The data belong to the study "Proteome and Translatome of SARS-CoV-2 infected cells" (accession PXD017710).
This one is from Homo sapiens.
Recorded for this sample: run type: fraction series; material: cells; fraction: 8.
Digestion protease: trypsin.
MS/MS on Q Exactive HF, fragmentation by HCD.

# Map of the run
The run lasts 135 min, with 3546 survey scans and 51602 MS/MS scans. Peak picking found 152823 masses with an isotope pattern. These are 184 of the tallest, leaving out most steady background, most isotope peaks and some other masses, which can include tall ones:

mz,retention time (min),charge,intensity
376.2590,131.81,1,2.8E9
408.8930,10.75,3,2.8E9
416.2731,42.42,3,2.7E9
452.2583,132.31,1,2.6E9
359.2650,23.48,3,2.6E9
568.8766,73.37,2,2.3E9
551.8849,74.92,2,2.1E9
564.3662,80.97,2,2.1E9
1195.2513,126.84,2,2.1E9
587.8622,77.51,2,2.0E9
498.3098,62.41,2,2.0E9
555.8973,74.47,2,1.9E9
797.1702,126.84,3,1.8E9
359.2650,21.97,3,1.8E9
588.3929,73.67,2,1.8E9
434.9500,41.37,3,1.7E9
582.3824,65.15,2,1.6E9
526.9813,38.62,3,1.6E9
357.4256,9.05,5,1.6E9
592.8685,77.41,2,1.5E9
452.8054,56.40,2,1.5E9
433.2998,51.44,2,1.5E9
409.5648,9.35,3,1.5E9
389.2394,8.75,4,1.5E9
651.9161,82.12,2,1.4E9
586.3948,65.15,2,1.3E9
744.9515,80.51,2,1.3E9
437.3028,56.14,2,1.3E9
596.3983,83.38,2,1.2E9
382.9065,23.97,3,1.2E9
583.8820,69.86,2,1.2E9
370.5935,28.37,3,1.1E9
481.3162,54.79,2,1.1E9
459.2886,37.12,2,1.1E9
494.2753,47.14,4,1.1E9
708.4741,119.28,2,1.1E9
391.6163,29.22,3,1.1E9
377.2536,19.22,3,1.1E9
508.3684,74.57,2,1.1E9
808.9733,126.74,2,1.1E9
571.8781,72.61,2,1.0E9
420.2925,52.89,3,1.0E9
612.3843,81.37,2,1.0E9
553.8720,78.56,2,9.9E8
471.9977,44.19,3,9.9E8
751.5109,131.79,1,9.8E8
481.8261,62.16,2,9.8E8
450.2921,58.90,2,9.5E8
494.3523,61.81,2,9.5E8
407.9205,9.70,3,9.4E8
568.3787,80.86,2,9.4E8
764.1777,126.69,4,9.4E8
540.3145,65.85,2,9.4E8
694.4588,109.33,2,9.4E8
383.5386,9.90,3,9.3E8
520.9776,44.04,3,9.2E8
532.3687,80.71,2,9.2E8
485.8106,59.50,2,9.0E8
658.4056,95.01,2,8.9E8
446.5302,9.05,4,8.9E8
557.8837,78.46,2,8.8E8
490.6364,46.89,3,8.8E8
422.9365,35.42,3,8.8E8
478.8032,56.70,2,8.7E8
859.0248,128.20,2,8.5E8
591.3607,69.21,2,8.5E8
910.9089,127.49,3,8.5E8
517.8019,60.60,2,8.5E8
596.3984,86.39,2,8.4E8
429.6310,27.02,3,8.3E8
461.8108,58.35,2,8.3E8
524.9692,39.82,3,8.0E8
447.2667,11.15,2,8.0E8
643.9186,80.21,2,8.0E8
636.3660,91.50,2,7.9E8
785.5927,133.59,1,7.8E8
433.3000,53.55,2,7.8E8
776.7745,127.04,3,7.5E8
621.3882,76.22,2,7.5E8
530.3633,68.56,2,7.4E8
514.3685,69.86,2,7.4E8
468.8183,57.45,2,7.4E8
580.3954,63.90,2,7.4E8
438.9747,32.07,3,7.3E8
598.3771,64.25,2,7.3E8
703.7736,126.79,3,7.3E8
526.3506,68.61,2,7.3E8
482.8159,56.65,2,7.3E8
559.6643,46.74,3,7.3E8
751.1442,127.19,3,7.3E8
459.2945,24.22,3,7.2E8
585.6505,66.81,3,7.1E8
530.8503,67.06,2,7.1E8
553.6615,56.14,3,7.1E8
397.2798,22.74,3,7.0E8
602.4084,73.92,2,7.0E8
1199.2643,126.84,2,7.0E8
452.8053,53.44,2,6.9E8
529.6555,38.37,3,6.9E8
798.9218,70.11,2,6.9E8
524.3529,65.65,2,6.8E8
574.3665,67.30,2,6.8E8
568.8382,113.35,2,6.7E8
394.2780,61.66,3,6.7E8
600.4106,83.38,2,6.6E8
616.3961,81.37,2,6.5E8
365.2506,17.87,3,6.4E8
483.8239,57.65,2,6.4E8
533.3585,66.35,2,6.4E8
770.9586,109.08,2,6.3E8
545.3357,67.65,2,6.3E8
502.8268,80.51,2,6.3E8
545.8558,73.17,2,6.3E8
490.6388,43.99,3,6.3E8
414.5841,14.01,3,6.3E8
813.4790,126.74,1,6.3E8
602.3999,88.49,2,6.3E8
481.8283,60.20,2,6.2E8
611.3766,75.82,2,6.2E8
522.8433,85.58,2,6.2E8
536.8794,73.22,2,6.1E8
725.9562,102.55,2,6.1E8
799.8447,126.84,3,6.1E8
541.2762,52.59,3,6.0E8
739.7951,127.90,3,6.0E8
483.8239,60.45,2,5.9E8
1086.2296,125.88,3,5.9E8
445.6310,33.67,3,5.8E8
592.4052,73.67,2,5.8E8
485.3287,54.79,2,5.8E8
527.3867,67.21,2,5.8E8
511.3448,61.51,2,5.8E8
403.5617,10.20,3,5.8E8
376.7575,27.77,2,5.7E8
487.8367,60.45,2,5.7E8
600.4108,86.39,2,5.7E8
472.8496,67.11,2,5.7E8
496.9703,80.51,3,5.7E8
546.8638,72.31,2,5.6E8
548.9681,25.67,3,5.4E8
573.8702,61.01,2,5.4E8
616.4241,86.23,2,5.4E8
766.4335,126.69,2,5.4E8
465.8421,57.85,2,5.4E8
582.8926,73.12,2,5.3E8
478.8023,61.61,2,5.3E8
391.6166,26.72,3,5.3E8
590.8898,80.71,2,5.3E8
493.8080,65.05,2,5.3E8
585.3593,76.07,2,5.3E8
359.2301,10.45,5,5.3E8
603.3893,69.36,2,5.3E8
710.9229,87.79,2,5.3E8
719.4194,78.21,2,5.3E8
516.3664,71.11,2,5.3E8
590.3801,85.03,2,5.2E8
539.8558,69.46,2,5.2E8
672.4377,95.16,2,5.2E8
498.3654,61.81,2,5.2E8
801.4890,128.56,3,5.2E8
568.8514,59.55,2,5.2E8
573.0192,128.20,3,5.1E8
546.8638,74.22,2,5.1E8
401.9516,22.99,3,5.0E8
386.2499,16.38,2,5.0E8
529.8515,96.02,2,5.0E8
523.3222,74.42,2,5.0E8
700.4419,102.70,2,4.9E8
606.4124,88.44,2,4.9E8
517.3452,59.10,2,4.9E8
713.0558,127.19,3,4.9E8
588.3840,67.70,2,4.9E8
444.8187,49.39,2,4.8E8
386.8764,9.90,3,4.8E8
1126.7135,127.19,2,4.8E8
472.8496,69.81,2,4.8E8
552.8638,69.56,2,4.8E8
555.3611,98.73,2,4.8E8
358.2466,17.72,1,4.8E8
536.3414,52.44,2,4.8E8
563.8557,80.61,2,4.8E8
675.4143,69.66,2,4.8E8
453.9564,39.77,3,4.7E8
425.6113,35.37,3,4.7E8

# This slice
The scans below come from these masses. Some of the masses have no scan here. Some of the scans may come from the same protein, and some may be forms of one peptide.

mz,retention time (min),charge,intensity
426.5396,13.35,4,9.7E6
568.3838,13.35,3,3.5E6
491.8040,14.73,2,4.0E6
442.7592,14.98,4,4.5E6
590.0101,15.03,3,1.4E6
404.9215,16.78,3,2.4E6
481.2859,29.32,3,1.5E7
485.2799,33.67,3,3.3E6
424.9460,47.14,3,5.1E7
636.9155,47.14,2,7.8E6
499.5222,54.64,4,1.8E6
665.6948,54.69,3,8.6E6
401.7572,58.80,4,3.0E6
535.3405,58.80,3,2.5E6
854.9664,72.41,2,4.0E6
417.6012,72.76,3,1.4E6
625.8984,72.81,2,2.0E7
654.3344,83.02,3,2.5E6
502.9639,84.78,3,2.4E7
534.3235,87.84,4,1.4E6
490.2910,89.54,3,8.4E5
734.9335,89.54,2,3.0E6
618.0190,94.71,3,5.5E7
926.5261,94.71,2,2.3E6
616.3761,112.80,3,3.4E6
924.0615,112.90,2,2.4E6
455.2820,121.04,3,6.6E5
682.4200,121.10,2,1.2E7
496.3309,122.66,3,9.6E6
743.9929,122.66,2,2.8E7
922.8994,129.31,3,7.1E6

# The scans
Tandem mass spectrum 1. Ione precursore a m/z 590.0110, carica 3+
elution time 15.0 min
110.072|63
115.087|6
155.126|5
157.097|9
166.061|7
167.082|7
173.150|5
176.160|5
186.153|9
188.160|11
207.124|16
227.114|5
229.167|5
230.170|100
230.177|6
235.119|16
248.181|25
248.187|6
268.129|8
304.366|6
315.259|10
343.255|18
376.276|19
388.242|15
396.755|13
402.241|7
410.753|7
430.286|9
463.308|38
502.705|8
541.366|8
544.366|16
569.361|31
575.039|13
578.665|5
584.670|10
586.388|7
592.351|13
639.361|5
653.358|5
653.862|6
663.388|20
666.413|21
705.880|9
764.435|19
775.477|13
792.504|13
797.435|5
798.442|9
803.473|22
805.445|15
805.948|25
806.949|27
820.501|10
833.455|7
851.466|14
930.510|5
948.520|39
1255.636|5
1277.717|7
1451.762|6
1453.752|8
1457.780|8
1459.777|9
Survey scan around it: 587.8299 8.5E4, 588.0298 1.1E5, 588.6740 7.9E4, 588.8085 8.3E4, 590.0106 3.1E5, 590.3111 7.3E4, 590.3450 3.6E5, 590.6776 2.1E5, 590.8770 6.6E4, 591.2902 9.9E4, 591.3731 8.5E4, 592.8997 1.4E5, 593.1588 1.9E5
Ions assigned: Imm-H (110.072) | internal-PH-CO (207.124) | intact tag (230.170) | internal-PH (235.119) | a1 (315.259) | b1 (343.255) | y1 (376.276) | b5-NH3++ (402.241) | b5++ (410.753) | b2 (430.286) | y2 (463.308) | b3-NH3 (569.361) | b3 (586.388) | y3 (592.351) | b10++ (653.358) | b10++ M+1 (653.862) | y4 (663.388) | b4-NH3 (666.413) | y5 (764.435) | a5 (792.504) | b5-NH3 (803.473) | b5 (820.501) | y6-H2O (833.455) | y6 (851.466) | y7-H2O (930.510) | y7 (948.520)
Sequence: (tmt)-ISRPHPSTAESK(tmt) (confidence 0.99)
Source protein: La-related protein 4 (LARP4, Q71RC2)

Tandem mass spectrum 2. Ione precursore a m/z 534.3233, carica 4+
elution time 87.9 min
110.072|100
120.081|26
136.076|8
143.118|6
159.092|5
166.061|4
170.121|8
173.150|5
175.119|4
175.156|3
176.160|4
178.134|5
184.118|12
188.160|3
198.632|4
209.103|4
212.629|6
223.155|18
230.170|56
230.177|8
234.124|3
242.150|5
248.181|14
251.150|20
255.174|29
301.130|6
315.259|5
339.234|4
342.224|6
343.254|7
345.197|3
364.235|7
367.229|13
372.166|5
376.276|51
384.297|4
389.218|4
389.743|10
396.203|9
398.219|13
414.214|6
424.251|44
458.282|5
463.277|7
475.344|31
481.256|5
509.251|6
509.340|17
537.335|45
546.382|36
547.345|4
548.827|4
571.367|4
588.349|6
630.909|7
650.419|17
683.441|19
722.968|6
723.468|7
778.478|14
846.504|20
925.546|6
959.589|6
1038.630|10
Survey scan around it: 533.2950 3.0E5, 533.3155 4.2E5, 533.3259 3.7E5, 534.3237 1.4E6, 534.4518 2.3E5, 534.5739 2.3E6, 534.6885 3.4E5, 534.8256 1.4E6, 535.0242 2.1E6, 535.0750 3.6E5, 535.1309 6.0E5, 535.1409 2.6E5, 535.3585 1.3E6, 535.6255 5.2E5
Ions assigned: Imm-H (110.072) | Imm-F (120.081) | Imm-Y (136.076) | b1++ (184.118) | internal-HA (209.103) | b2++ (212.629) | internal-LH-CO (223.155) | intact tag (230.170) | internal-LQ (242.150) | internal-LH (251.150) | internal-YH (301.130) | a1 (339.234) | y4++ (342.224) | internal-LHI (364.235) | b1 (367.229) | internal-YHA (372.166) | y1 (376.276) | internal-LQF (389.218) | b5++ (389.743) | internal-FLH (398.219) | internal-HIY (414.214) | b2 (424.251) | b6++ (463.277) | y2 (475.344) | a3 (509.340) | b3 (537.335) | y3 (546.382) | y7++ (548.827) | b8++ (588.349) | b4 (650.419) | y4 (683.441) | b5 (778.478) | y5 (846.504) | b6 (925.546) | y6 (959.589) | b7 (1038.630)
Sequence: (tmt)-HGILQFLHIYHAVK(tmt) (confidence 0.99)
Source protein: Glutamate--cysteine ligase catalytic subunit (GCLC, P48506)

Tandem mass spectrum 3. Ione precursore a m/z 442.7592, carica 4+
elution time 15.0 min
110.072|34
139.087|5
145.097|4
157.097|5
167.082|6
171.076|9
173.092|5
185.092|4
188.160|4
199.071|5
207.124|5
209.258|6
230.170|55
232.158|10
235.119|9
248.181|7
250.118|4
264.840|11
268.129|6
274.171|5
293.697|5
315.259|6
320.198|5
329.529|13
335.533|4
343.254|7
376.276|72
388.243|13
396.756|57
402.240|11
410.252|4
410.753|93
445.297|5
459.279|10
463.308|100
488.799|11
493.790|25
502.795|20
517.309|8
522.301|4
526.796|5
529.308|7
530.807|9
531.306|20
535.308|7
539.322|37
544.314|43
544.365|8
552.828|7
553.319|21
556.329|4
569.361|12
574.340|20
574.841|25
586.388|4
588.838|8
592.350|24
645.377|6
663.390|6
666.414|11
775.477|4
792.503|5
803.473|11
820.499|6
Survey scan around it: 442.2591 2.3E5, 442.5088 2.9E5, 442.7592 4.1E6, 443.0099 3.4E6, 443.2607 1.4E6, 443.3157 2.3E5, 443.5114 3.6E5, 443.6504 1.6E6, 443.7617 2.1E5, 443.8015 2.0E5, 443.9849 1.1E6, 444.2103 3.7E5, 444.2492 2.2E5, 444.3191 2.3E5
Same neutral mass as scan 1, at another charge and at about the same time. Recurring here: scan 1's b1, b3, b5, b5++, y1, y2, y3 and y4.
Ions assigned: Imm-H (110.072) | internal-TA-CO (145.097) | internal-PS-CO (157.097) | internal-PS-H2O (167.082) | internal-TA (173.092) | internal-PS (185.092) | internal-PH-CO (207.124) | intact tag (230.170) | y2++ (232.158) | internal-PH (235.119) | b5+++ (274.171) | b3++ (293.697) | a1 (315.259) | b7+++ (335.533) | b1 (343.254) | y1 (376.276) | b5-NH3++ (402.240) | b5++ (410.753) | y2-H2O (445.297) | b6++ (459.279) | y2 (463.308) | b7-H2O++ (493.790) | b7++ (502.795) | b8-H2O++ (544.314) | b8++ (553.319) | b3-NH3 (569.361) | y3-H2O (574.340) | b3 (586.388) | b9++ (588.838) | y3 (592.350) | y4-H2O (645.377) | y4 (663.390) | b4-NH3 (666.414) | a5 (792.503) | b5-NH3 (803.473) | b5 (820.499)
Sequence: (tmt)-ISRPHPSTAESK(tmt) (confidence 0.99)
Source protein: La-related protein 4 (LARP4, Q71RC2)

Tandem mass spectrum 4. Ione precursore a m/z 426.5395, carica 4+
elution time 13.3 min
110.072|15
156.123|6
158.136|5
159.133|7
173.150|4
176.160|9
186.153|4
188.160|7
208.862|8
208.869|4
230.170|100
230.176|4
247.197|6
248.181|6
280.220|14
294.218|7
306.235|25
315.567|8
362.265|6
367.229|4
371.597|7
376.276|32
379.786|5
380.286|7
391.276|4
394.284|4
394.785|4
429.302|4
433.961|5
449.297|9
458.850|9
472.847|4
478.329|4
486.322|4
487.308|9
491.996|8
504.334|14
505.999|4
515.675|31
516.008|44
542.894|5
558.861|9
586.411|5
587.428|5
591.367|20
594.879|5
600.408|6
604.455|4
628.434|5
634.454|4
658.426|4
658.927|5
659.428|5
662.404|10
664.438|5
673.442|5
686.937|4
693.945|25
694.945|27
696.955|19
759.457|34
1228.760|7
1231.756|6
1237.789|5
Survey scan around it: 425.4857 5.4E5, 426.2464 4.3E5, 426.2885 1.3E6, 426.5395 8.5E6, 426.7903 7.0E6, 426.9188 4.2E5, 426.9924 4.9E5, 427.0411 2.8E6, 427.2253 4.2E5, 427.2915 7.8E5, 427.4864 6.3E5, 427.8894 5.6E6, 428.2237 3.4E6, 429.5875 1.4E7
Ions assigned: intact tag (230.170) | b1++ (294.218) | b2+++ (315.567) | b4+++ (371.597) | y1 (376.276) | b2++ (472.847) | y2-H2O (486.322) | y2-NH3 (487.308) | y2 (504.334) | y6++ (558.861) | b1 (587.428) | y3 (591.367) | b5++ (600.408) | y4 (662.404) | b6++ (664.438) | y5 (759.457)
Sequence: (tmt)-K(tmt)K(tmt)PASQK(tmt) (confidence 0.99)
Source protein: Transcription initiation factor IIE subunit beta (GTF2E2, P29084)

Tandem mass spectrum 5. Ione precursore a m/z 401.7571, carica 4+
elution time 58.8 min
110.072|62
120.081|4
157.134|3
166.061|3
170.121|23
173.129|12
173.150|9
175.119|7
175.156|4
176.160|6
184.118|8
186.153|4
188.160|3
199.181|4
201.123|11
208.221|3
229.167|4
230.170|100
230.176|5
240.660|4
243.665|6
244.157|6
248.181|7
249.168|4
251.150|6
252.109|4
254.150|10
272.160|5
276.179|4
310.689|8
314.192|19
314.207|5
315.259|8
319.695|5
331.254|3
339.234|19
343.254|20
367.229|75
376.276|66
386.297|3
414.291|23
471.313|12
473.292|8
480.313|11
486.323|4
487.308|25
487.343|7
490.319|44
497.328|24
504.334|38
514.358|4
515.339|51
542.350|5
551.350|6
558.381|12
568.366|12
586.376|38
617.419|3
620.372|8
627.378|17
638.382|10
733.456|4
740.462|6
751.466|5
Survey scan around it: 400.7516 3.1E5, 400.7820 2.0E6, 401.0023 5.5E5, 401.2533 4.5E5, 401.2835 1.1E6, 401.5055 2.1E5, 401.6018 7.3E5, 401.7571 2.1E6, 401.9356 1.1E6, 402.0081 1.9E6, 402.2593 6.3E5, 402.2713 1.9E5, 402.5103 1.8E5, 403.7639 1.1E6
Ions assigned: Imm-H (110.072) | internal-SL-CO (173.129) | b1++ (184.118) | internal-SL (201.123) | intact tag (230.170) | b2++ (240.660) | internal-LH (251.150) | internal-HN (252.109) | internal-LAS-H2O (254.150) | internal-LAS (272.160) | b3++ (276.179) | b4-H2O++ (310.689) | y3++ (314.192) | internal-SLL (314.207) | b4++ (319.695) | a1 (339.234) | b1 (367.229) | y1 (376.276) | y2-NH3 (473.292) | b2 (480.313) | y2 (490.319) | b3 (551.350) | b4-H2O (620.372) | y3 (627.378) | b4 (638.382) | b5-H2O (733.456) | y4 (740.462) | b5 (751.466)
Sequence: (tmt)-HLASLLLHNK(tmt) (confidence 0.99)
Source protein: DDB1- and CUL4-associated factor 1 (DCAF1, Q9Y4B6)

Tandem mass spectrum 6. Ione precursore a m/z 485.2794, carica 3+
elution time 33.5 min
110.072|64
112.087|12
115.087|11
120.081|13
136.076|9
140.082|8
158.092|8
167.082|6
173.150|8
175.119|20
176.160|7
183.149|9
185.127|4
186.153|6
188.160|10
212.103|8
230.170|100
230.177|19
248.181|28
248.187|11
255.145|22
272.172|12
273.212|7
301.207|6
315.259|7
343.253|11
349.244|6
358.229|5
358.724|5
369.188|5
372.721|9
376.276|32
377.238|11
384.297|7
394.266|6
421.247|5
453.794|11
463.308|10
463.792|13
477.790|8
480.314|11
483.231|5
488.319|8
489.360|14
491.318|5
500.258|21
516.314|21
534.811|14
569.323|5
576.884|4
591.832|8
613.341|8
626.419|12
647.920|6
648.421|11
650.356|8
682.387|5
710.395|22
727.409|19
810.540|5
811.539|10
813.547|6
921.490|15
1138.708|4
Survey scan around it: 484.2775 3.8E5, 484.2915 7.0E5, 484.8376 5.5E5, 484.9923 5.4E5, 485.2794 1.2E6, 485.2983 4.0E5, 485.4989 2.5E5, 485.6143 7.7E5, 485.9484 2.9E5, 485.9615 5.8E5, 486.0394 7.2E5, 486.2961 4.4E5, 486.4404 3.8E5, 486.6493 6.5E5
Ions assigned: Imm-R-NH3 (112.087) | Imm-F (120.081) | y1-NH3 (158.092) | y1 (175.119) | intact tag (230.170) | y2-NH3 (255.145) | y2 (272.172) | a1 (349.244) | y3-NH3 (369.188) | b4++ (372.721) | b1 (377.238) | b5++ (421.247) | b6++ (477.790) | y4-NH3 (483.231) | y4 (500.258) | b2-NH3 (516.314) | b7++ (534.811) | b8++ (591.832) | y5 (613.341) | y6 (710.395) | b4-NH3 (727.409) | y8 (921.490)
Sequence: (tmt)-FRPNPLNNPR (confidence 0.99)
Source protein: SURP and G-patch domain-containing protein 1 (SUGP1, Q8IWZ8)

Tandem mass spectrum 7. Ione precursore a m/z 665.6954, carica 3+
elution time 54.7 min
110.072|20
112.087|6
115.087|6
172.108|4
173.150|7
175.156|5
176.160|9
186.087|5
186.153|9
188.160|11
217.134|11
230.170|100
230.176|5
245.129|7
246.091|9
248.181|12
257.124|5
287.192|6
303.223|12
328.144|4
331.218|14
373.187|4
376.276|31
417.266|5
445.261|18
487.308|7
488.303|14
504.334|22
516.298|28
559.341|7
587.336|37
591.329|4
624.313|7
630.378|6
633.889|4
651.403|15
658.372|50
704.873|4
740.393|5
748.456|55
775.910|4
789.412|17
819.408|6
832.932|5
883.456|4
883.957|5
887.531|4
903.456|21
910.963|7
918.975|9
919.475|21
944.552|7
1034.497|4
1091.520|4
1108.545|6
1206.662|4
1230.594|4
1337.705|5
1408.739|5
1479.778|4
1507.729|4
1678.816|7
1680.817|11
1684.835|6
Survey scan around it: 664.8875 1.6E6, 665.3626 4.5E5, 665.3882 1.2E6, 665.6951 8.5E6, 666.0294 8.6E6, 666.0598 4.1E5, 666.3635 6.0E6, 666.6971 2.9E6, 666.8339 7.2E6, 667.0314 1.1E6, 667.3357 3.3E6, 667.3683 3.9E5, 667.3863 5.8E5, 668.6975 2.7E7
Ions assigned: Imm-R-NH3 (112.087) | internal-NA (186.087) | internal-PF-CO (217.134) | intact tag (230.170) | internal-PF (245.129) | internal-MN (246.091) | internal-NAA (257.124) | a1 (303.223) | b1 (331.218) | internal-PFQ (373.187) | y1 (376.276) | a2 (417.266) | b2 (445.261) | y2-NH3 (487.308) | a3 (488.303) | y2 (504.334) | b3 (516.298) | a4 (559.341) | b4 (587.336) | b10++ (624.313) | a5 (630.378) | y3 (651.403) | b5 (658.372) | y10++ (704.873) | y11++ (740.393) | y4 (748.456) | y12++ (775.910) | b6 (789.412) | y13++ (832.932) | y5-NH3 (887.531) | b7 (903.456) | y6-NH3 (944.552) | b8 (1034.497) | b9 (1091.520) | y8 (1206.662) | b10-NH3 (1230.594) | y9 (1337.705) | y10 (1408.739) | y11 (1479.778)
Sequence: (tmt)-TNAAAMNMGRPFQK(tmt) (confidence 0.99)
Source protein: La-related protein 4 (LARP4, Q71RC2)

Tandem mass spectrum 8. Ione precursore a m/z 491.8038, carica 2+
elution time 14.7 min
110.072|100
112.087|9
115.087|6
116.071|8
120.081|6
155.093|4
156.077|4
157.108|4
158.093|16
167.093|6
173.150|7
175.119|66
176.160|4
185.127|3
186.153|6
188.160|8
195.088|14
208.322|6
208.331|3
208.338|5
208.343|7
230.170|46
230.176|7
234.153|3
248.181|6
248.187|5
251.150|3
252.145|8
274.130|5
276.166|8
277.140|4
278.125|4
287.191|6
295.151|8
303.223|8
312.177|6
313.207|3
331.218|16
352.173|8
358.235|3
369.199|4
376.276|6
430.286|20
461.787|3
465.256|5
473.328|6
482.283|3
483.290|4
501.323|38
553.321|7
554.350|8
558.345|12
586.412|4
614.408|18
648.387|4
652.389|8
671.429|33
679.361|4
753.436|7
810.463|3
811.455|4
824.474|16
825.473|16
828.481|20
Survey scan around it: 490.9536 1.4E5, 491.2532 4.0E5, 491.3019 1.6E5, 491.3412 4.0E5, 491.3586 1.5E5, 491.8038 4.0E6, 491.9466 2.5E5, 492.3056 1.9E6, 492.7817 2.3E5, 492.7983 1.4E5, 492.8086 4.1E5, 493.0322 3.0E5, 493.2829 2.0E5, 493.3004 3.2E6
Ions assigned: Imm-H (110.072) | Imm-R-NH3 (112.087) | y1-H2O (157.108) | y1-NH3 (158.093) | internal-GH-CO (167.093) | y1 (175.119) | internal-AL (185.127) | internal-GH (195.088) | intact tag (230.170) | y2-NH3 (295.151) | a1 (303.223) | y2 (312.177) | b1 (331.218) | y3-NH3 (352.173) | y3 (369.199) | b2 (430.286) | y4-NH3 (465.256) | a3 (473.328) | y4 (482.283) | parent-NH3++ (483.290) | b3 (501.323) | y5 (553.321) | a4 (586.412) | b4 (614.408) | y6 (652.389) | b5 (671.429)
Sequence: (tmt)-TVALGHR (confidence 0.99)
Source protein: 26S proteasome non-ATPase regulatory subunit 6 (PSMD6, Q15008)

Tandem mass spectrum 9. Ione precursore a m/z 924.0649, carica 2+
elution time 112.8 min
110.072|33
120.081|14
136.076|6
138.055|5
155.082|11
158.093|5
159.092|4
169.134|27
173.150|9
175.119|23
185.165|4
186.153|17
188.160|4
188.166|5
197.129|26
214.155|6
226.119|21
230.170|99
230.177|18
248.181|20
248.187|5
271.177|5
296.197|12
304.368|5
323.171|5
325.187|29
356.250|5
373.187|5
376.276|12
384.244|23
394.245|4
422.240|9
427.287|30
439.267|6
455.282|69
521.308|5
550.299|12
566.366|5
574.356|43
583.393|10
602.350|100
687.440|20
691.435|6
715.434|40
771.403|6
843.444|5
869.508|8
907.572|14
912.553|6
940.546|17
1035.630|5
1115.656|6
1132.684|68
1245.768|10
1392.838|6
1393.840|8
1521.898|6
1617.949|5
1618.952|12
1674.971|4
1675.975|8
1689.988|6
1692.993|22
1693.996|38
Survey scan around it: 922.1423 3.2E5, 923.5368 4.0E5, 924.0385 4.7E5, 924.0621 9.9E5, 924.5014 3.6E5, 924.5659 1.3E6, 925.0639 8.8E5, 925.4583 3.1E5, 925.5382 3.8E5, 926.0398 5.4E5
Ions assigned: Imm-F (120.081) | internal-PG (155.082) | y1-NH3 (158.093) | internal-PV-CO (169.134) | y1 (175.119) | internal-PV (197.129) | internal-QP (226.119) | intact tag (230.170) | y2-NH3 (271.177) | internal-PVV (296.197) | internal-PGAP (323.171) | internal-PVQ (325.187) | a2 (356.250) | b2 (384.244) | internal-PVQP (422.240) | a3 (427.287) | b3 (455.282) | internal-PVQPV (521.308) | internal-PGAPVQ (550.299) | y5-NH3 (566.366) | a4 (574.356) | y5 (583.393) | b4 (602.350) | a5 (687.440) | b5 (715.434) | b7 (869.508) | y8 (907.572) | a8 (912.553) | b8 (940.546) | y10 (1035.630) | y11-NH3 (1115.656) | y11 (1132.684) | y12 (1245.768) | y13 (1392.838) | y13 M+1 (1393.840)
Sequence: (tmt)-PGAFIPGAPVQPVVLR (confidence 0.99)
Source protein: Lysophosphatidylcholine acyltransferase 1 (LPCAT1, Q8NF37)

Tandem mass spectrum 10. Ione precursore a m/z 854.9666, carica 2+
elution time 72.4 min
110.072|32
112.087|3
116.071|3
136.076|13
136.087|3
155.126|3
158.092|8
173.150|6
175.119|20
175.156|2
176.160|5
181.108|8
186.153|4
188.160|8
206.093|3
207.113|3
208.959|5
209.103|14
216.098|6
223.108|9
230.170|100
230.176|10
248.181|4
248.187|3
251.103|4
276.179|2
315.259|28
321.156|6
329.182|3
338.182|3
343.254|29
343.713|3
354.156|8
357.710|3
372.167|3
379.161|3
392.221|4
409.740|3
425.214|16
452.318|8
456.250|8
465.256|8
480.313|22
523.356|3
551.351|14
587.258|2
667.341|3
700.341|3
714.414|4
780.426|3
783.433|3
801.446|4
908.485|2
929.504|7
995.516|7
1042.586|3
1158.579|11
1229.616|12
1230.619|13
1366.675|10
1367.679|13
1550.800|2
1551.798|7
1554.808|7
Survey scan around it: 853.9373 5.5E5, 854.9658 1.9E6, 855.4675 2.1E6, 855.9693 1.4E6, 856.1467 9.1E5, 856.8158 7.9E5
Ions assigned: Imm-H (110.072) | Imm-R-NH3 (112.087) | Imm-Y (136.076) | y1-NH3 (158.092) | y1 (175.119) | internal-HA-CO (181.108) | internal-HA (209.103) | internal-SQ (216.098) | internal-YS-CO (223.108) | intact tag (230.170) | internal-YS (251.103) | a1 (315.259) | y2-NH3 (321.156) | internal-SQL (329.182) | y2 (338.182) | b1 (343.254) | internal-HAY (372.167) | internal-YSQ (379.161) | y3 (425.214) | a2 (452.318) | b6-H2O++ (456.250) | b6++ (465.256) | b2 (480.313) | a3 (523.356) | b3 (551.351) | y5 (667.341) | b4 (714.414) | y6 (780.426) | b5-H2O (783.433) | b5 (801.446) | y7 (908.485) | b6 (929.504) | y8 (995.516) | b7 (1042.586) | y9 (1158.579) | y10 (1229.616) | y10 M+1 (1230.619) | y11 (1366.675) | y11 M+1 (1367.679)
Sequence: (tmt)-IHAYSQLLESYR (confidence 0.99)
Source protein: 26S proteasome non-ATPase regulatory subunit 6 (PSMD6, Q15008)

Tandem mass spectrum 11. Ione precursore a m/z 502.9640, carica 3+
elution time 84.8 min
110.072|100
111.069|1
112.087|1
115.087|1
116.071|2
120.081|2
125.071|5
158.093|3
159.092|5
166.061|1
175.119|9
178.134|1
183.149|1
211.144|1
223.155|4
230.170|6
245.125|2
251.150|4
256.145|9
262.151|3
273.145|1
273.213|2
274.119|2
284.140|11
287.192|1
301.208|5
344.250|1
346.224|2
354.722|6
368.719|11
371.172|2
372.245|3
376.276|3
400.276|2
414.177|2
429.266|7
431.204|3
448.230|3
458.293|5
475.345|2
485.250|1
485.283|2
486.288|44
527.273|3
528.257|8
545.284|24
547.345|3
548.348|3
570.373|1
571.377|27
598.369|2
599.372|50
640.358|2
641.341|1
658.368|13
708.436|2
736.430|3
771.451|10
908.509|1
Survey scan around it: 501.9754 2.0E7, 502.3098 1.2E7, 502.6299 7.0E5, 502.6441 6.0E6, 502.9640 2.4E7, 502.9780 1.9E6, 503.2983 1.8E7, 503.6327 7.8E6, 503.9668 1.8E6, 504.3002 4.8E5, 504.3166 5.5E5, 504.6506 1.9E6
Ions assigned: Imm-H (110.072) | Imm-R-NH3 (112.087) | y1-NH3 (158.093) | Imm-W (159.092) | y1 (175.119) | internal-LP-CO (183.149) | internal-LP (211.144) | internal-LH-CO (223.155) | intact tag (230.170) | y2-NH3 (245.125) | internal-LH (251.150) | internal-PW-CO (256.145) | y2 (262.151) | y4++ (273.145) | a1 (273.213) | internal-WS (274.119) | internal-PW (284.140) | b1 (301.208) | a2 (344.250) | b6++ (368.719) | internal-PWS (371.172) | b2 (372.245) | b3 (429.266) | y3-NH3 (431.204) | y3 (448.230) | a4 (458.293) | b4 (486.288) | y4-H2O (527.273) | y4-NH3 (528.257) | y4 (545.284) | a5 (571.377) | b5 (599.372) | y5-H2O (640.358) | y5-NH3 (641.341) | y5 (658.368) | a6 (708.436) | b6 (736.430) | y6 (771.451) | y7 (908.509)
Sequence: (tmt)-AAGGLHLLPWSR (confidence 0.99)
Source protein: Uncharacterized protein KIAA2013 (KIAA2013, Q8IYS2)

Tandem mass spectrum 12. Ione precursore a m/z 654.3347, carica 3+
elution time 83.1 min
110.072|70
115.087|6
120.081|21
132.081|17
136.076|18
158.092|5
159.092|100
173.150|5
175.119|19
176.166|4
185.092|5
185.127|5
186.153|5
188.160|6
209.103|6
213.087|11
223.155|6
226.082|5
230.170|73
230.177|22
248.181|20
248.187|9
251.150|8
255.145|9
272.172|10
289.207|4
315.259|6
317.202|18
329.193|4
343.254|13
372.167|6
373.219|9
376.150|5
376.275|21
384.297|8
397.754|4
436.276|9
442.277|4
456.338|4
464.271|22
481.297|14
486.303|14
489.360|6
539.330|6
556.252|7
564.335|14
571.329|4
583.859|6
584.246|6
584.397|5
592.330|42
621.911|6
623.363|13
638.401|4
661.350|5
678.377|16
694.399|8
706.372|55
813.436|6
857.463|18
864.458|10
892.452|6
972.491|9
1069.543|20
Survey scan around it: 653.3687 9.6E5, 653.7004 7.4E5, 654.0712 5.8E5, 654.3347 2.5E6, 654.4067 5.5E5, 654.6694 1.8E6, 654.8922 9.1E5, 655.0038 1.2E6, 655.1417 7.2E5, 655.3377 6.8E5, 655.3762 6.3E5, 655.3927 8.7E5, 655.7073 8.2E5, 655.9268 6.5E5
Ions assigned: Imm-H (110.072) | Imm-F (120.081) | Imm-Y (136.076) | y1-NH3 (158.092) | Imm-W (159.092) | y1 (175.119) | internal-PD-CO (185.092) | internal-AH (209.103) | internal-PD (213.087) | internal-HL-CO (223.155) | intact tag (230.170) | internal-HL (251.150) | y2-NH3 (255.145) | y2 (272.172) | a1 (289.207) | b1 (317.202) | internal-YAH (372.167) | y3 (373.219) | internal-PDY (376.150) | a2 (436.276) | b2 (464.271) | y4 (486.303) | a3 (564.335) | internal-PDYAH (584.246) | b3 (592.330) | y5 (623.363) | a4 (678.377) | y6 (694.399) | b4 (706.372) | y7 (857.463) | a5 (864.458) | b5 (892.452) | y8 (972.491) | y9 (1069.543)
Sequence: (tmt)-SFQNWPDYAHLTPR (confidence 0.99)
Source protein: E3 ubiquitin-protein ligase XIAP (XIAP, P98170)

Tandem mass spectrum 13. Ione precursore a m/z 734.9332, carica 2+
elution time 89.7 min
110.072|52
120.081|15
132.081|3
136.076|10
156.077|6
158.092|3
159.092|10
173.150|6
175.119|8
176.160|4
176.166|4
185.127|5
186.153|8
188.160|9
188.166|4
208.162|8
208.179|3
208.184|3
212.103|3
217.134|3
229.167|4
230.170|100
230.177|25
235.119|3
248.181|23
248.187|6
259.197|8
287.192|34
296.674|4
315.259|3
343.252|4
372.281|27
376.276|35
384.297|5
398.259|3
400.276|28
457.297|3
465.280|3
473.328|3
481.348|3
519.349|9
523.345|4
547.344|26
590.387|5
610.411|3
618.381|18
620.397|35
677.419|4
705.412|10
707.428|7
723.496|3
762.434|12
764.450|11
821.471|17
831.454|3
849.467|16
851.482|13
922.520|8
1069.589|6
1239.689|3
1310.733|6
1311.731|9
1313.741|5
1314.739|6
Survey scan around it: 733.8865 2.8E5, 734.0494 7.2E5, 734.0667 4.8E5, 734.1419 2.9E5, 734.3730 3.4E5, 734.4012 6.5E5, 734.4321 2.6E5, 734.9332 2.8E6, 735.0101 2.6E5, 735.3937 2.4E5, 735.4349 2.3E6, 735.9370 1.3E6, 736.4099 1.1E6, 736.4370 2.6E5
Ions assigned: Imm-F (120.081) | intact tag (230.170) | a1 (259.197) | b1 (287.192) | a2 (372.281) | y1 (376.276) | b2 (400.276) | a3 (519.349) | y2 (523.345) | b3 (547.344) | a4 (590.387) | b4 (618.381) | y3 (620.397) | a5 (677.419) | b5 (705.412) | y4 (707.428) | b6 (762.434) | y5 (764.450) | a7 (821.471) | b7-H2O (831.454) | b7 (849.467) | y6 (851.482) | y7 (922.520) | y8 (1069.589)
Sequence: (tmt)-GIFASGSPFK(tmt) (confidence 0.99)
Source protein: NADP-dependent malic enzyme, mitochondrial (ME3, Q16798)

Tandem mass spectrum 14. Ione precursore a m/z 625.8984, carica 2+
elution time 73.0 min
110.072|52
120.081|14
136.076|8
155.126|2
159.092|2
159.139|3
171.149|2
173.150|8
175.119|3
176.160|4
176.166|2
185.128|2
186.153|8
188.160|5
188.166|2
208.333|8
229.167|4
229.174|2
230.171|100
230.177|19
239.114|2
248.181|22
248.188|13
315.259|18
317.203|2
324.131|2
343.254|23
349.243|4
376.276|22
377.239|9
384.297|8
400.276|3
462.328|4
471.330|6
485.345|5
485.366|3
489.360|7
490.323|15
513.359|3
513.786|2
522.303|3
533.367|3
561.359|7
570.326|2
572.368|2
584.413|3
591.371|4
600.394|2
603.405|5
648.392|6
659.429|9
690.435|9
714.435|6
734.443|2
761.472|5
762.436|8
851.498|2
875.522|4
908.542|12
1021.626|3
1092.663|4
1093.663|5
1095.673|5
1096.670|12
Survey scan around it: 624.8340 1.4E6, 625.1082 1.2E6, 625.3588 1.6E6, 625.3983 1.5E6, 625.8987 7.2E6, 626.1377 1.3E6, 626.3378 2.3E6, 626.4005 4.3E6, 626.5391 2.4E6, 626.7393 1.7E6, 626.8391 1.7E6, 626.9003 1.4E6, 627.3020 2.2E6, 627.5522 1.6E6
Ions assigned: Imm-F (120.081) | intact tag (230.171) | a1 (315.259) | b1 (343.254) | y1 (376.276) | a2 (462.328) | y2 (489.360) | b2 (490.323) | a3 (533.367) | b3 (561.359) | y3 (603.405) | b4 (648.392) | y4 (690.435) | a5 (734.443) | y5 (761.472) | b5 (762.436) | b6 (875.522) | y6 (908.542)
Sequence: (tmt)-IFASNLK(tmt) (confidence 0.99)
Source protein: Bystin (BYSL, Q13895)

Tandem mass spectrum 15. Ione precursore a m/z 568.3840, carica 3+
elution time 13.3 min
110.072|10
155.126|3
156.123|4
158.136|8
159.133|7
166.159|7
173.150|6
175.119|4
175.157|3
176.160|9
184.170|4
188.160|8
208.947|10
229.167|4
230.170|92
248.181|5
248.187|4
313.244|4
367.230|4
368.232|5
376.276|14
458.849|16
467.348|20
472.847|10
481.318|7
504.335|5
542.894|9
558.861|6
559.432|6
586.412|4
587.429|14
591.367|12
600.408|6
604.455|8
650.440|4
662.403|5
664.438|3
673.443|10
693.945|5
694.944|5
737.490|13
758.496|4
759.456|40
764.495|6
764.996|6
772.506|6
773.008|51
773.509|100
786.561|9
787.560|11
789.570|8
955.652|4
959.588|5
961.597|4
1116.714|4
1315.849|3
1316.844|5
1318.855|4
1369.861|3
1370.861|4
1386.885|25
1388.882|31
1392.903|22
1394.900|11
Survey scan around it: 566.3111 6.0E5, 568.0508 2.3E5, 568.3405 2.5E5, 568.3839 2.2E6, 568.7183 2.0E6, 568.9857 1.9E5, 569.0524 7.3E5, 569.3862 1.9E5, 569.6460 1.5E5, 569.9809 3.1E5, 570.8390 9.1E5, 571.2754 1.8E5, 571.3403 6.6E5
The same neutral mass as scan 4, in a different charge state and at about the same time. Shared peaks include scan 4's b5++, b6++, y1, y2, y3, y4, y5 and y6++.
Ions assigned: intact tag (230.170) | y1 (376.276) | b2++ (472.847) | y2 (504.335) | y6++ (558.861) | a1 (559.432) | b1 (587.429) | y3 (591.367) | b5++ (600.408) | y4 (662.403) | b6++ (664.438) | y5 (759.456) | y6 (1116.714)
Sequence: (tmt)-K(tmt)K(tmt)PASQK(tmt) (confidence 0.99)
Source protein: Transcription initiation factor IIE subunit beta (GTF2E2, P29084)

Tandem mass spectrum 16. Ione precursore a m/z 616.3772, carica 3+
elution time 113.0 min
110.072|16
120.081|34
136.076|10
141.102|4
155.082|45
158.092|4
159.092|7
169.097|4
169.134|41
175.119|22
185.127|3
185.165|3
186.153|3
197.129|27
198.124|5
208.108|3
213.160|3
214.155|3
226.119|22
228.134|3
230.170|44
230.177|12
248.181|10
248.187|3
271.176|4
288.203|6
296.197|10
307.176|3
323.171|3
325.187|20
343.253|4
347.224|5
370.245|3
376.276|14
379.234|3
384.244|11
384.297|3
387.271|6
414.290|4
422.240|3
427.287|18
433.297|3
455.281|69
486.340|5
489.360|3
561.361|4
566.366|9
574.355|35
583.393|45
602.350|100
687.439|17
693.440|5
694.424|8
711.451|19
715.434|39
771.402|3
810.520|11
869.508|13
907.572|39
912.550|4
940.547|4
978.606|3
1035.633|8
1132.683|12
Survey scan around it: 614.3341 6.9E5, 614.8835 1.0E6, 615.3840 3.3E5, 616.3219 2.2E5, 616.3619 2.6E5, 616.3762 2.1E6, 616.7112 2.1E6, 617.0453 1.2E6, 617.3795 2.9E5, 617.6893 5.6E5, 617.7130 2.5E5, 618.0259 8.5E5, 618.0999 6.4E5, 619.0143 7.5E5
The same neutral mass as scan 9, in a different charge state and at about the same time. Shared peaks include that scan's b5, b7, b8, y1, y5, y8, y10 and y11.
Ions assigned: Imm-F (120.081) | internal-AP-CO (141.102) | internal-PG (155.082) | y1-NH3 (158.092) | internal-AP (169.097) | internal-PV-CO (169.134) | y1 (175.119) | internal-VL-CO (185.165) | internal-PV (197.129) | internal-QP-CO (198.124) | internal-VL (213.160) | internal-QP (226.119) | internal-VQ (228.134) | intact tag (230.170) | y2-NH3 (271.176) | y2 (288.203) | internal-PVV (296.197) | internal-PGAP (323.171) | internal-PVQ (325.187) | y3-NH3 (370.245) | b2 (384.244) | y3 (387.271) | internal-PVQP (422.240) | a3 (427.287) | b3 (455.281) | y4 (486.340) | y5-NH3 (566.366) | a4 (574.355) | y5 (583.393) | b4 (602.350) | a5 (687.439) | y6-NH3 (694.424) | y6 (711.451) | b5 (715.434) | y7 (810.520) | b7 (869.508) | y8 (907.572) | a8 (912.550) | b8 (940.547) | y9 (978.606) | y10 (1035.633) | y11 (1132.683)
Sequence: (tmt)-PGAFIPGAPVQPVVLR (confidence 0.99)
Source protein: Lysophosphatidylcholine acyltransferase 1 (LPCAT1, Q8NF37)

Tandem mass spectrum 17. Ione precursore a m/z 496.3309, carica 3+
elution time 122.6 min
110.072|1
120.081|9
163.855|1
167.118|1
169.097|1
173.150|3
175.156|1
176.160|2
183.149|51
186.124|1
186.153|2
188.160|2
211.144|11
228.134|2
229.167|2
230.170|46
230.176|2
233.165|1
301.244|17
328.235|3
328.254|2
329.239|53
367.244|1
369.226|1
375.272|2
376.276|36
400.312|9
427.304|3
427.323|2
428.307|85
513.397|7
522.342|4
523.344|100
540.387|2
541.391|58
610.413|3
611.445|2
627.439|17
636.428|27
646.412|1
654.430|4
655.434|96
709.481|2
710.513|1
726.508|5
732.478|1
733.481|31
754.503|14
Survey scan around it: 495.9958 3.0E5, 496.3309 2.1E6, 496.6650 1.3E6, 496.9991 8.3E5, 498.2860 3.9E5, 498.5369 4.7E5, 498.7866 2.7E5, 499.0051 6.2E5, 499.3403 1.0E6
Ions assigned: Imm-F (120.081) | internal-PI-CO (183.149) | internal-PI (211.144) | internal-IN (228.134) | intact tag (230.170) | a1 (301.244) | b1 (329.239) | y4++ (367.244) | y1 (376.276) | a2 (400.312) | b2 (428.307) | a3 (513.397) | y2 (523.344) | b3 (541.391) | a4 (627.439) | y3 (636.428) | b4 (655.434) | a5 (726.508) | y4 (733.481) | b5 (754.503)
Sequence: (tmt)-VVINVPIFK(tmt) (confidence 0.99)
Source protein: Glutamate--cysteine ligase catalytic subunit (GCLC, P48506)

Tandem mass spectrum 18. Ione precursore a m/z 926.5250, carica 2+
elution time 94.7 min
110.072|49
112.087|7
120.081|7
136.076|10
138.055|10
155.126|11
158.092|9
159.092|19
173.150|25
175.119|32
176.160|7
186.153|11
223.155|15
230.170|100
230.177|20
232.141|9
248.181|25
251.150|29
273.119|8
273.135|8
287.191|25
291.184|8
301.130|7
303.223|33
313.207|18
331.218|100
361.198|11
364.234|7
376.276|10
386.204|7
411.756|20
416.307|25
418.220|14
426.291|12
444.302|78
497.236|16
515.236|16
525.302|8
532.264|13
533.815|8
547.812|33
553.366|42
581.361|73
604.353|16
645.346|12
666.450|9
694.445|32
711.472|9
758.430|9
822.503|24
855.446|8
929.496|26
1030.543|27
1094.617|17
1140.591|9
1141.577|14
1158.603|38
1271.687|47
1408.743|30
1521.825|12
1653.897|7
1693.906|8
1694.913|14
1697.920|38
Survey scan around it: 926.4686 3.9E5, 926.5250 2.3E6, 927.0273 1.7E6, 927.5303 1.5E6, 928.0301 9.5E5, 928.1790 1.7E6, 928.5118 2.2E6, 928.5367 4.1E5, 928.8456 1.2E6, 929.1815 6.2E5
Ions assigned: Imm-H (110.072) | Imm-R-NH3 (112.087) | y1-NH3 (158.092) | Imm-W (159.092) | y1 (175.119) | internal-LH-CO (223.155) | intact tag (230.170) | y2 (232.141) | internal-LH (251.150) | internal-TGN (273.119) | internal-NW-CO (273.135) | internal-NW (301.130) | a1 (303.223) | b1 (331.218) | internal-LHL (364.234) | internal-TGNL (386.204) | a2 (416.307) | y3 (418.220) | b2-H2O (426.291) | b2 (444.302) | y4-NH3 (515.236) | y4 (532.264) | b8++ (547.812) | a3 (553.366) | b3 (581.361) | b9++ (604.353) | y5 (645.346) | a4 (666.450) | b4 (694.445) | y6 (758.430) | b5 (822.503) | y7-NH3 (855.446) | y8 (929.496) | y9 (1030.543) | b8 (1094.617) | y10-H2O (1140.591) | y10-NH3 (1141.577) | y10 (1158.603) | y11 (1271.687) | y12 (1408.743) | y13 (1521.825)
Sequence: (tmt)-TLHLQTGNLLNWGR (confidence 0.99)
Source protein: Glutamate--cysteine ligase regulatory subunit (GCLM, P48507)

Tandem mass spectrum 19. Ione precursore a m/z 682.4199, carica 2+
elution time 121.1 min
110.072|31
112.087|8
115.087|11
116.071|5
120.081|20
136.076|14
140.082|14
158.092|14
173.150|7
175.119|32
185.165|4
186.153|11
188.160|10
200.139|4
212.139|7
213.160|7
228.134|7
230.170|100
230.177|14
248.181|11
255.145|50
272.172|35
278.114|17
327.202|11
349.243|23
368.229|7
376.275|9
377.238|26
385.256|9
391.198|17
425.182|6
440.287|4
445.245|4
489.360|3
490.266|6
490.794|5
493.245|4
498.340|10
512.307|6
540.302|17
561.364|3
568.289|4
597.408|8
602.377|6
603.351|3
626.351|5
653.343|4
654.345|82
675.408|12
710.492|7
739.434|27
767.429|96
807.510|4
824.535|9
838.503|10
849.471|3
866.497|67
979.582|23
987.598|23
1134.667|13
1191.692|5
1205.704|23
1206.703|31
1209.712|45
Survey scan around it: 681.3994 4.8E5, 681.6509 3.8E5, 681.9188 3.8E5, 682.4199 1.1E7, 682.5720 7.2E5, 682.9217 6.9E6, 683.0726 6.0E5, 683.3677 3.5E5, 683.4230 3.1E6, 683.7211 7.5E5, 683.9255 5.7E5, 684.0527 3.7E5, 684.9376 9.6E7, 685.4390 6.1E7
Ions assigned: Imm-R-NH3 (112.087) | Imm-F (120.081) | Imm-Y (136.076) | y1-NH3 (158.092) | y1 (175.119) | internal-LV-CO (185.165) | internal-NL-CO (200.139) | internal-LV (213.160) | internal-NL (228.134) | intact tag (230.170) | y2-NH3 (255.145) | y2 (272.172) | internal-YN (278.114) | internal-NLV (327.202) | a1 (349.243) | y3-NH3 (368.229) | b1 (377.238) | y3 (385.256) | internal-YNL (391.198) | internal-NLVL (440.287) | internal-YNLV (490.266) | y4 (498.340) | a2 (512.307) | b2 (540.302) | y5 (597.408) | a3 (626.351) | b3 (654.345) | y6 (710.492) | a4 (739.434) | b4 (767.429) | y7-NH3 (807.510) | y7 (824.535) | a5 (838.503) | b5-NH3 (849.471) | b5 (866.497) | b6 (979.582) | y8 (987.598)
Sequence: (tmt)-FYNLVLLPR (confidence 0.99)
Source protein: Bystin (BYSL, Q13895)

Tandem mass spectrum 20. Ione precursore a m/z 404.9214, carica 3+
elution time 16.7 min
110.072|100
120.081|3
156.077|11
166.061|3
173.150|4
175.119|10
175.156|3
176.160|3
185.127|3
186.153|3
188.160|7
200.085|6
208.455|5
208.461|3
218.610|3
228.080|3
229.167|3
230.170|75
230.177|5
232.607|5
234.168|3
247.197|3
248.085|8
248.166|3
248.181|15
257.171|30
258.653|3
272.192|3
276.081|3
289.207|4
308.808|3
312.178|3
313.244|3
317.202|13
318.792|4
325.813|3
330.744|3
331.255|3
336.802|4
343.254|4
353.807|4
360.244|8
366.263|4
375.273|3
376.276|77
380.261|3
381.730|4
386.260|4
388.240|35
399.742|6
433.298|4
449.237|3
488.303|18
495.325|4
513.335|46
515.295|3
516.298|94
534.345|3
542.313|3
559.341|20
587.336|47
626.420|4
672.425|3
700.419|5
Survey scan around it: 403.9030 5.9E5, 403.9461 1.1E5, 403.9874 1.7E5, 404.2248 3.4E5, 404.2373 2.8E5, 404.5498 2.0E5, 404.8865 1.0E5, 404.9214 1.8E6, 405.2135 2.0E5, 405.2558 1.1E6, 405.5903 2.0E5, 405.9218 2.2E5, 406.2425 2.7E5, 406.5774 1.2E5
Ions assigned: Imm-H (110.072) | internal-AI (185.127) | intact tag (230.170) | y2++ (257.171) | a1 (289.207) | b1 (317.202) | a2 (360.244) | y1 (376.276) | b2 (388.240) | a3 (488.303) | y2-H2O (495.325) | y2 (513.335) | b3 (516.298) | a4 (559.341) | b4 (587.336) | y3 (626.420) | a5 (672.425) | b5 (700.419)
Sequence: (tmt)-SAQAIHK(tmt) (confidence 0.99)
Source protein: DDB1- and CUL4-associated factor 1 (DCAF1, Q9Y4B6)

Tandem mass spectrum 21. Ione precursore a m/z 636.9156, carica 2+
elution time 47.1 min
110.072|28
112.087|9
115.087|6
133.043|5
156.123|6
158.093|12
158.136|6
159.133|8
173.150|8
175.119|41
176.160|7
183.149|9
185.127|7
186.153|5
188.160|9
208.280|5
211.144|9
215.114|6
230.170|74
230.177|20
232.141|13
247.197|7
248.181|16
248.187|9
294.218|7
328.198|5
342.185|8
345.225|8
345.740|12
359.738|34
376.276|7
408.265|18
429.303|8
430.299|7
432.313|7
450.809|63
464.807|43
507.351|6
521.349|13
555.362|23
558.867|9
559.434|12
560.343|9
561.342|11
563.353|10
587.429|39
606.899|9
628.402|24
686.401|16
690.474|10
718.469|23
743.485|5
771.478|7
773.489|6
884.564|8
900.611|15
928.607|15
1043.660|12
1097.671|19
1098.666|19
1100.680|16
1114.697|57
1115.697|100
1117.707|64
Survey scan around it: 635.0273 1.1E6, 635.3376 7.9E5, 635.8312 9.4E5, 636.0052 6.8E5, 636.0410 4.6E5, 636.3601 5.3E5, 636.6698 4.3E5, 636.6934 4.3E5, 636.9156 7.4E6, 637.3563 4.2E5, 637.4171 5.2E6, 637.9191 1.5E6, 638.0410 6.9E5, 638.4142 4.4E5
Ions assigned: Imm-R-NH3 (112.087) | y1-NH3 (158.093) | y1 (175.119) | y2-NH3 (215.114) | intact tag (230.170) | y2 (232.141) | y3-NH3 (328.198) | internal-MPI (342.185) | y3 (345.225) | b4++ (464.807) | b5++ (521.349) | y5 (555.362) | a1 (559.434) | b1 (587.429) | parent-NH3++ (628.402) | y6 (686.401) | a2 (690.474) | b2 (718.469) | a4 (900.611) | b4 (928.607)
Sequence: (tmt)-K(tmt)MPIIGR (confidence 0.98)
Source protein: Sphingosine-1-phosphate lyase 1 (SGPL1, O95470)

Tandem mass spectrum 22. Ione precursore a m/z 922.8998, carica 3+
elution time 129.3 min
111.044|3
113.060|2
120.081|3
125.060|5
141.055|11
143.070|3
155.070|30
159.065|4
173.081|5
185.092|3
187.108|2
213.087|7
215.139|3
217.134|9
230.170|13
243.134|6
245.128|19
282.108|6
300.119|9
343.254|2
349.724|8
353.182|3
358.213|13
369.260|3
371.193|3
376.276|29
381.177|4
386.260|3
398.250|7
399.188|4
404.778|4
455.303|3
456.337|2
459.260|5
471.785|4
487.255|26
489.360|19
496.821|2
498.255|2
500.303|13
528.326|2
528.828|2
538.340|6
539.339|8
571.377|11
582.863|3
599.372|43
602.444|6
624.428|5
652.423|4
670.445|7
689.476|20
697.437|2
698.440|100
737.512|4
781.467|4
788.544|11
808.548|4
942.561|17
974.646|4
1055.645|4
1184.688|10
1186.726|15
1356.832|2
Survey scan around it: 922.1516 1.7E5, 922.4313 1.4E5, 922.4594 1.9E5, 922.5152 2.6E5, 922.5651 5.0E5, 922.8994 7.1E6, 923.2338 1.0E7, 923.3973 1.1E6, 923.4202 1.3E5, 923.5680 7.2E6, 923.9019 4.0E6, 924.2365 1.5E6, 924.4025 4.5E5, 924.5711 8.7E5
Ions assigned: Imm-F (120.081) | internal-PD-CO (185.092) | internal-SV (187.108) | internal-PD (213.087) | internal-LE-CO (215.139) | internal-PF-CO (217.134) | intact tag (230.170) | internal-LE (243.134) | internal-PF (245.128) | internal-PDS-H2O (282.108) | internal-PDS (300.119) | internal-PFL (358.213) | y1 (376.276) | b2 (386.260) | internal-PDSV (399.188) | internal-PFLE (487.255) | y2 (489.360) | internal-PDSVV (498.255) | b3 (500.303) | a4 (571.377) | b4 (599.372) | y3 (602.444) | a5 (670.445) | y4 (689.476) | b5 (698.440) | y5 (788.544) | b7 (942.561) | y7 (974.646) | b8 (1055.645) | b9 (1184.688) | y9 (1186.726) | y11 (1356.832)
Sequence: (tmt)-GVNVVPFLELIGLPDSVVSILK(tmt) (confidence 0.99)
Source protein: Protein FAM210A (FAM210A, Q96ND0)

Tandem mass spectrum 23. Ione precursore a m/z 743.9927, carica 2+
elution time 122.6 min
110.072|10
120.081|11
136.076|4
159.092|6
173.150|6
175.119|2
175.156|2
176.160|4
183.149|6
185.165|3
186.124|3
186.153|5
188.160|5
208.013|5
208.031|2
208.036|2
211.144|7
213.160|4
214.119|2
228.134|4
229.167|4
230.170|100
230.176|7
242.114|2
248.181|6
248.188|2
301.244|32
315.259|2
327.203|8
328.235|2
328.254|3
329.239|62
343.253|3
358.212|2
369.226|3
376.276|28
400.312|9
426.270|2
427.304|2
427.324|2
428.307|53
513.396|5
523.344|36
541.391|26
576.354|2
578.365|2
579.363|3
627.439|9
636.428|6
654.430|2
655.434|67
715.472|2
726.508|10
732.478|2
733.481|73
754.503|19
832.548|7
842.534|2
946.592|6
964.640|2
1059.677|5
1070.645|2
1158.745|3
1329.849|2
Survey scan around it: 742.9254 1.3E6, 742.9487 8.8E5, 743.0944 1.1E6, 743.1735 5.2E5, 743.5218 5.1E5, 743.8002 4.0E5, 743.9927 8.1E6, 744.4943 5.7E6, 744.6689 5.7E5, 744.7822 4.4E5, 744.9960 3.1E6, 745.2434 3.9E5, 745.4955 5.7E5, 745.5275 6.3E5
Same neutral mass as scan 17, at another charge and at about the same time. Shared peaks include that scan's b2, b3, b4, b5, y1, y2, y3 and y4.
Ions assigned: Imm-F (120.081) | internal-PI-CO (183.149) | internal-VI-CO (185.165) | internal-NV-CO (186.124) | internal-PI (211.144) | internal-VI (213.160) | internal-NV (214.119) | internal-IN (228.134) | intact tag (230.170) | a1 (301.244) | internal-VIN (327.203) | b1 (329.239) | internal-PIF (358.212) | y1 (376.276) | a2 (400.312) | internal-VINV (426.270) | b2 (428.307) | a3 (513.396) | y2 (523.344) | b3 (541.391) | a4 (627.439) | y3 (636.428) | b4 (655.434) | y4-H2O (715.472) | a5 (726.508) | y4 (733.481) | b5 (754.503) | y5 (832.548) | y6 (946.592) | b7 (964.640) | y7 (1059.677) | y8 (1158.745)
Sequence: (tmt)-VVINVPIFK(tmt) (confidence 0.99)
Source protein: Glutamate--cysteine ligase catalytic subunit (GCLC, P48506)

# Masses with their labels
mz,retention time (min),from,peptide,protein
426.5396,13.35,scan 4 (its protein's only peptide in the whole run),(tmt)-K(tmt)K(tmt)PASQK(tmt),GTF2E2 (rests on one peptide)
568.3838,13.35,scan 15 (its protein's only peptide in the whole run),(tmt)-K(tmt)K(tmt)PASQK(tmt),GTF2E2 (rests on one peptide)
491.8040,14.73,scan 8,(tmt)-TVALGHR,PSMD6
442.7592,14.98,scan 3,(tmt)-ISRPHPSTAESK(tmt),LARP4
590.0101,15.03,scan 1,(tmt)-ISRPHPSTAESK(tmt),LARP4
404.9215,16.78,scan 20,(tmt)-SAQAIHK(tmt),DCAF1
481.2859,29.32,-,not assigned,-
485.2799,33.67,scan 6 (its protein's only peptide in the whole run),(tmt)-FRPNPLNNPR,SUGP1 (rests on one peptide)
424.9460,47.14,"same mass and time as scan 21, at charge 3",(tmt)-K(tmt)MPIIGR,SGPL1
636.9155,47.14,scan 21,(tmt)-K(tmt)MPIIGR,SGPL1
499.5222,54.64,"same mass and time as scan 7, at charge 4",(tmt)-TNAAAMNMGRPFQK(tmt),LARP4
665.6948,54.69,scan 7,(tmt)-TNAAAMNMGRPFQK(tmt),LARP4
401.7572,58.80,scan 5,(tmt)-HLASLLLHNK(tmt),DCAF1
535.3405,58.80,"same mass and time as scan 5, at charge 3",(tmt)-HLASLLLHNK(tmt),DCAF1
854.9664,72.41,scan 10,(tmt)-IHAYSQLLESYR,PSMD6
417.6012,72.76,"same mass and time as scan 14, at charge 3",(tmt)-IFASNLK(tmt),BYSL
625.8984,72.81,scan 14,(tmt)-IFASNLK(tmt),BYSL
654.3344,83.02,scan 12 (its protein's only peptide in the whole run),(tmt)-SFQNWPDYAHLTPR,XIAP (rests on one peptide)
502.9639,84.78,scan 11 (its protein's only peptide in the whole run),(tmt)-AAGGLHLLPWSR,KIAA2013 (rests on one peptide)
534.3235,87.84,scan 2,(tmt)-HGILQFLHIYHAVK(tmt),GCLC
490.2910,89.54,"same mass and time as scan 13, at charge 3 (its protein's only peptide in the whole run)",(tmt)-GIFASGSPFK(tmt),ME3 (rests on one peptide)
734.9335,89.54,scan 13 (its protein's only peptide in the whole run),(tmt)-GIFASGSPFK(tmt),ME3 (rests on one peptide)
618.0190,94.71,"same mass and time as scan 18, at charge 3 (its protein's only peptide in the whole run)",(tmt)-TLHLQTGNLLNWGR,GCLM (rests on one peptide)
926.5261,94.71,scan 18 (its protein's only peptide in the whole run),(tmt)-TLHLQTGNLLNWGR,GCLM (rests on one peptide)
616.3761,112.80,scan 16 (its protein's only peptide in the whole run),(tmt)-PGAFIPGAPVQPVVLR,LPCAT1 (rests on one peptide)
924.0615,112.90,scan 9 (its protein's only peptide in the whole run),(tmt)-PGAFIPGAPVQPVVLR,LPCAT1 (rests on one peptide)
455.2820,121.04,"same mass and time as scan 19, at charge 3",(tmt)-FYNLVLLPR,BYSL
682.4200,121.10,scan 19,(tmt)-FYNLVLLPR,BYSL
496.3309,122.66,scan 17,(tmt)-VVINVPIFK(tmt),GCLC
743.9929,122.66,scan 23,(tmt)-VVINVPIFK(tmt),GCLC
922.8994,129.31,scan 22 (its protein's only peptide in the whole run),(tmt)-GVNVVPFLELIGLPDSVVSILK(tmt),FAM210A (rests on one peptide)

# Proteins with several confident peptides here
- Scans 1, 3 and 7: 2 peptides of La-related protein 4 (LARP4, Q71RC2). These scans cover residues 359-372 and 460-471 of its 724 residues.
- Scans 2, 17 and 23: 2 peptides of Glutamate--cysteine ligase catalytic subunit (GCLC, P48506). These scans cover residues 25-38 and 201-209 of its 637 residues.
- Scans 5 and 20: 2 peptides of DDB1- and CUL4-associated factor 1 (DCAF1, Q9Y4B6). These scans cover residues 377-386 and 1248-1254 of its 1507 residues.
- Scans 8 and 10: 2 peptides of 26S proteasome non-ATPase regulatory subunit 6 (PSMD6, Q15008). These scans cover residues 131-137 and 301-312 of its 389 residues.
- Scans 14 and 19: 2 peptides of Bystin (BYSL, Q13895). These scans cover residues 236-242 and 249-257 of its 437 residues.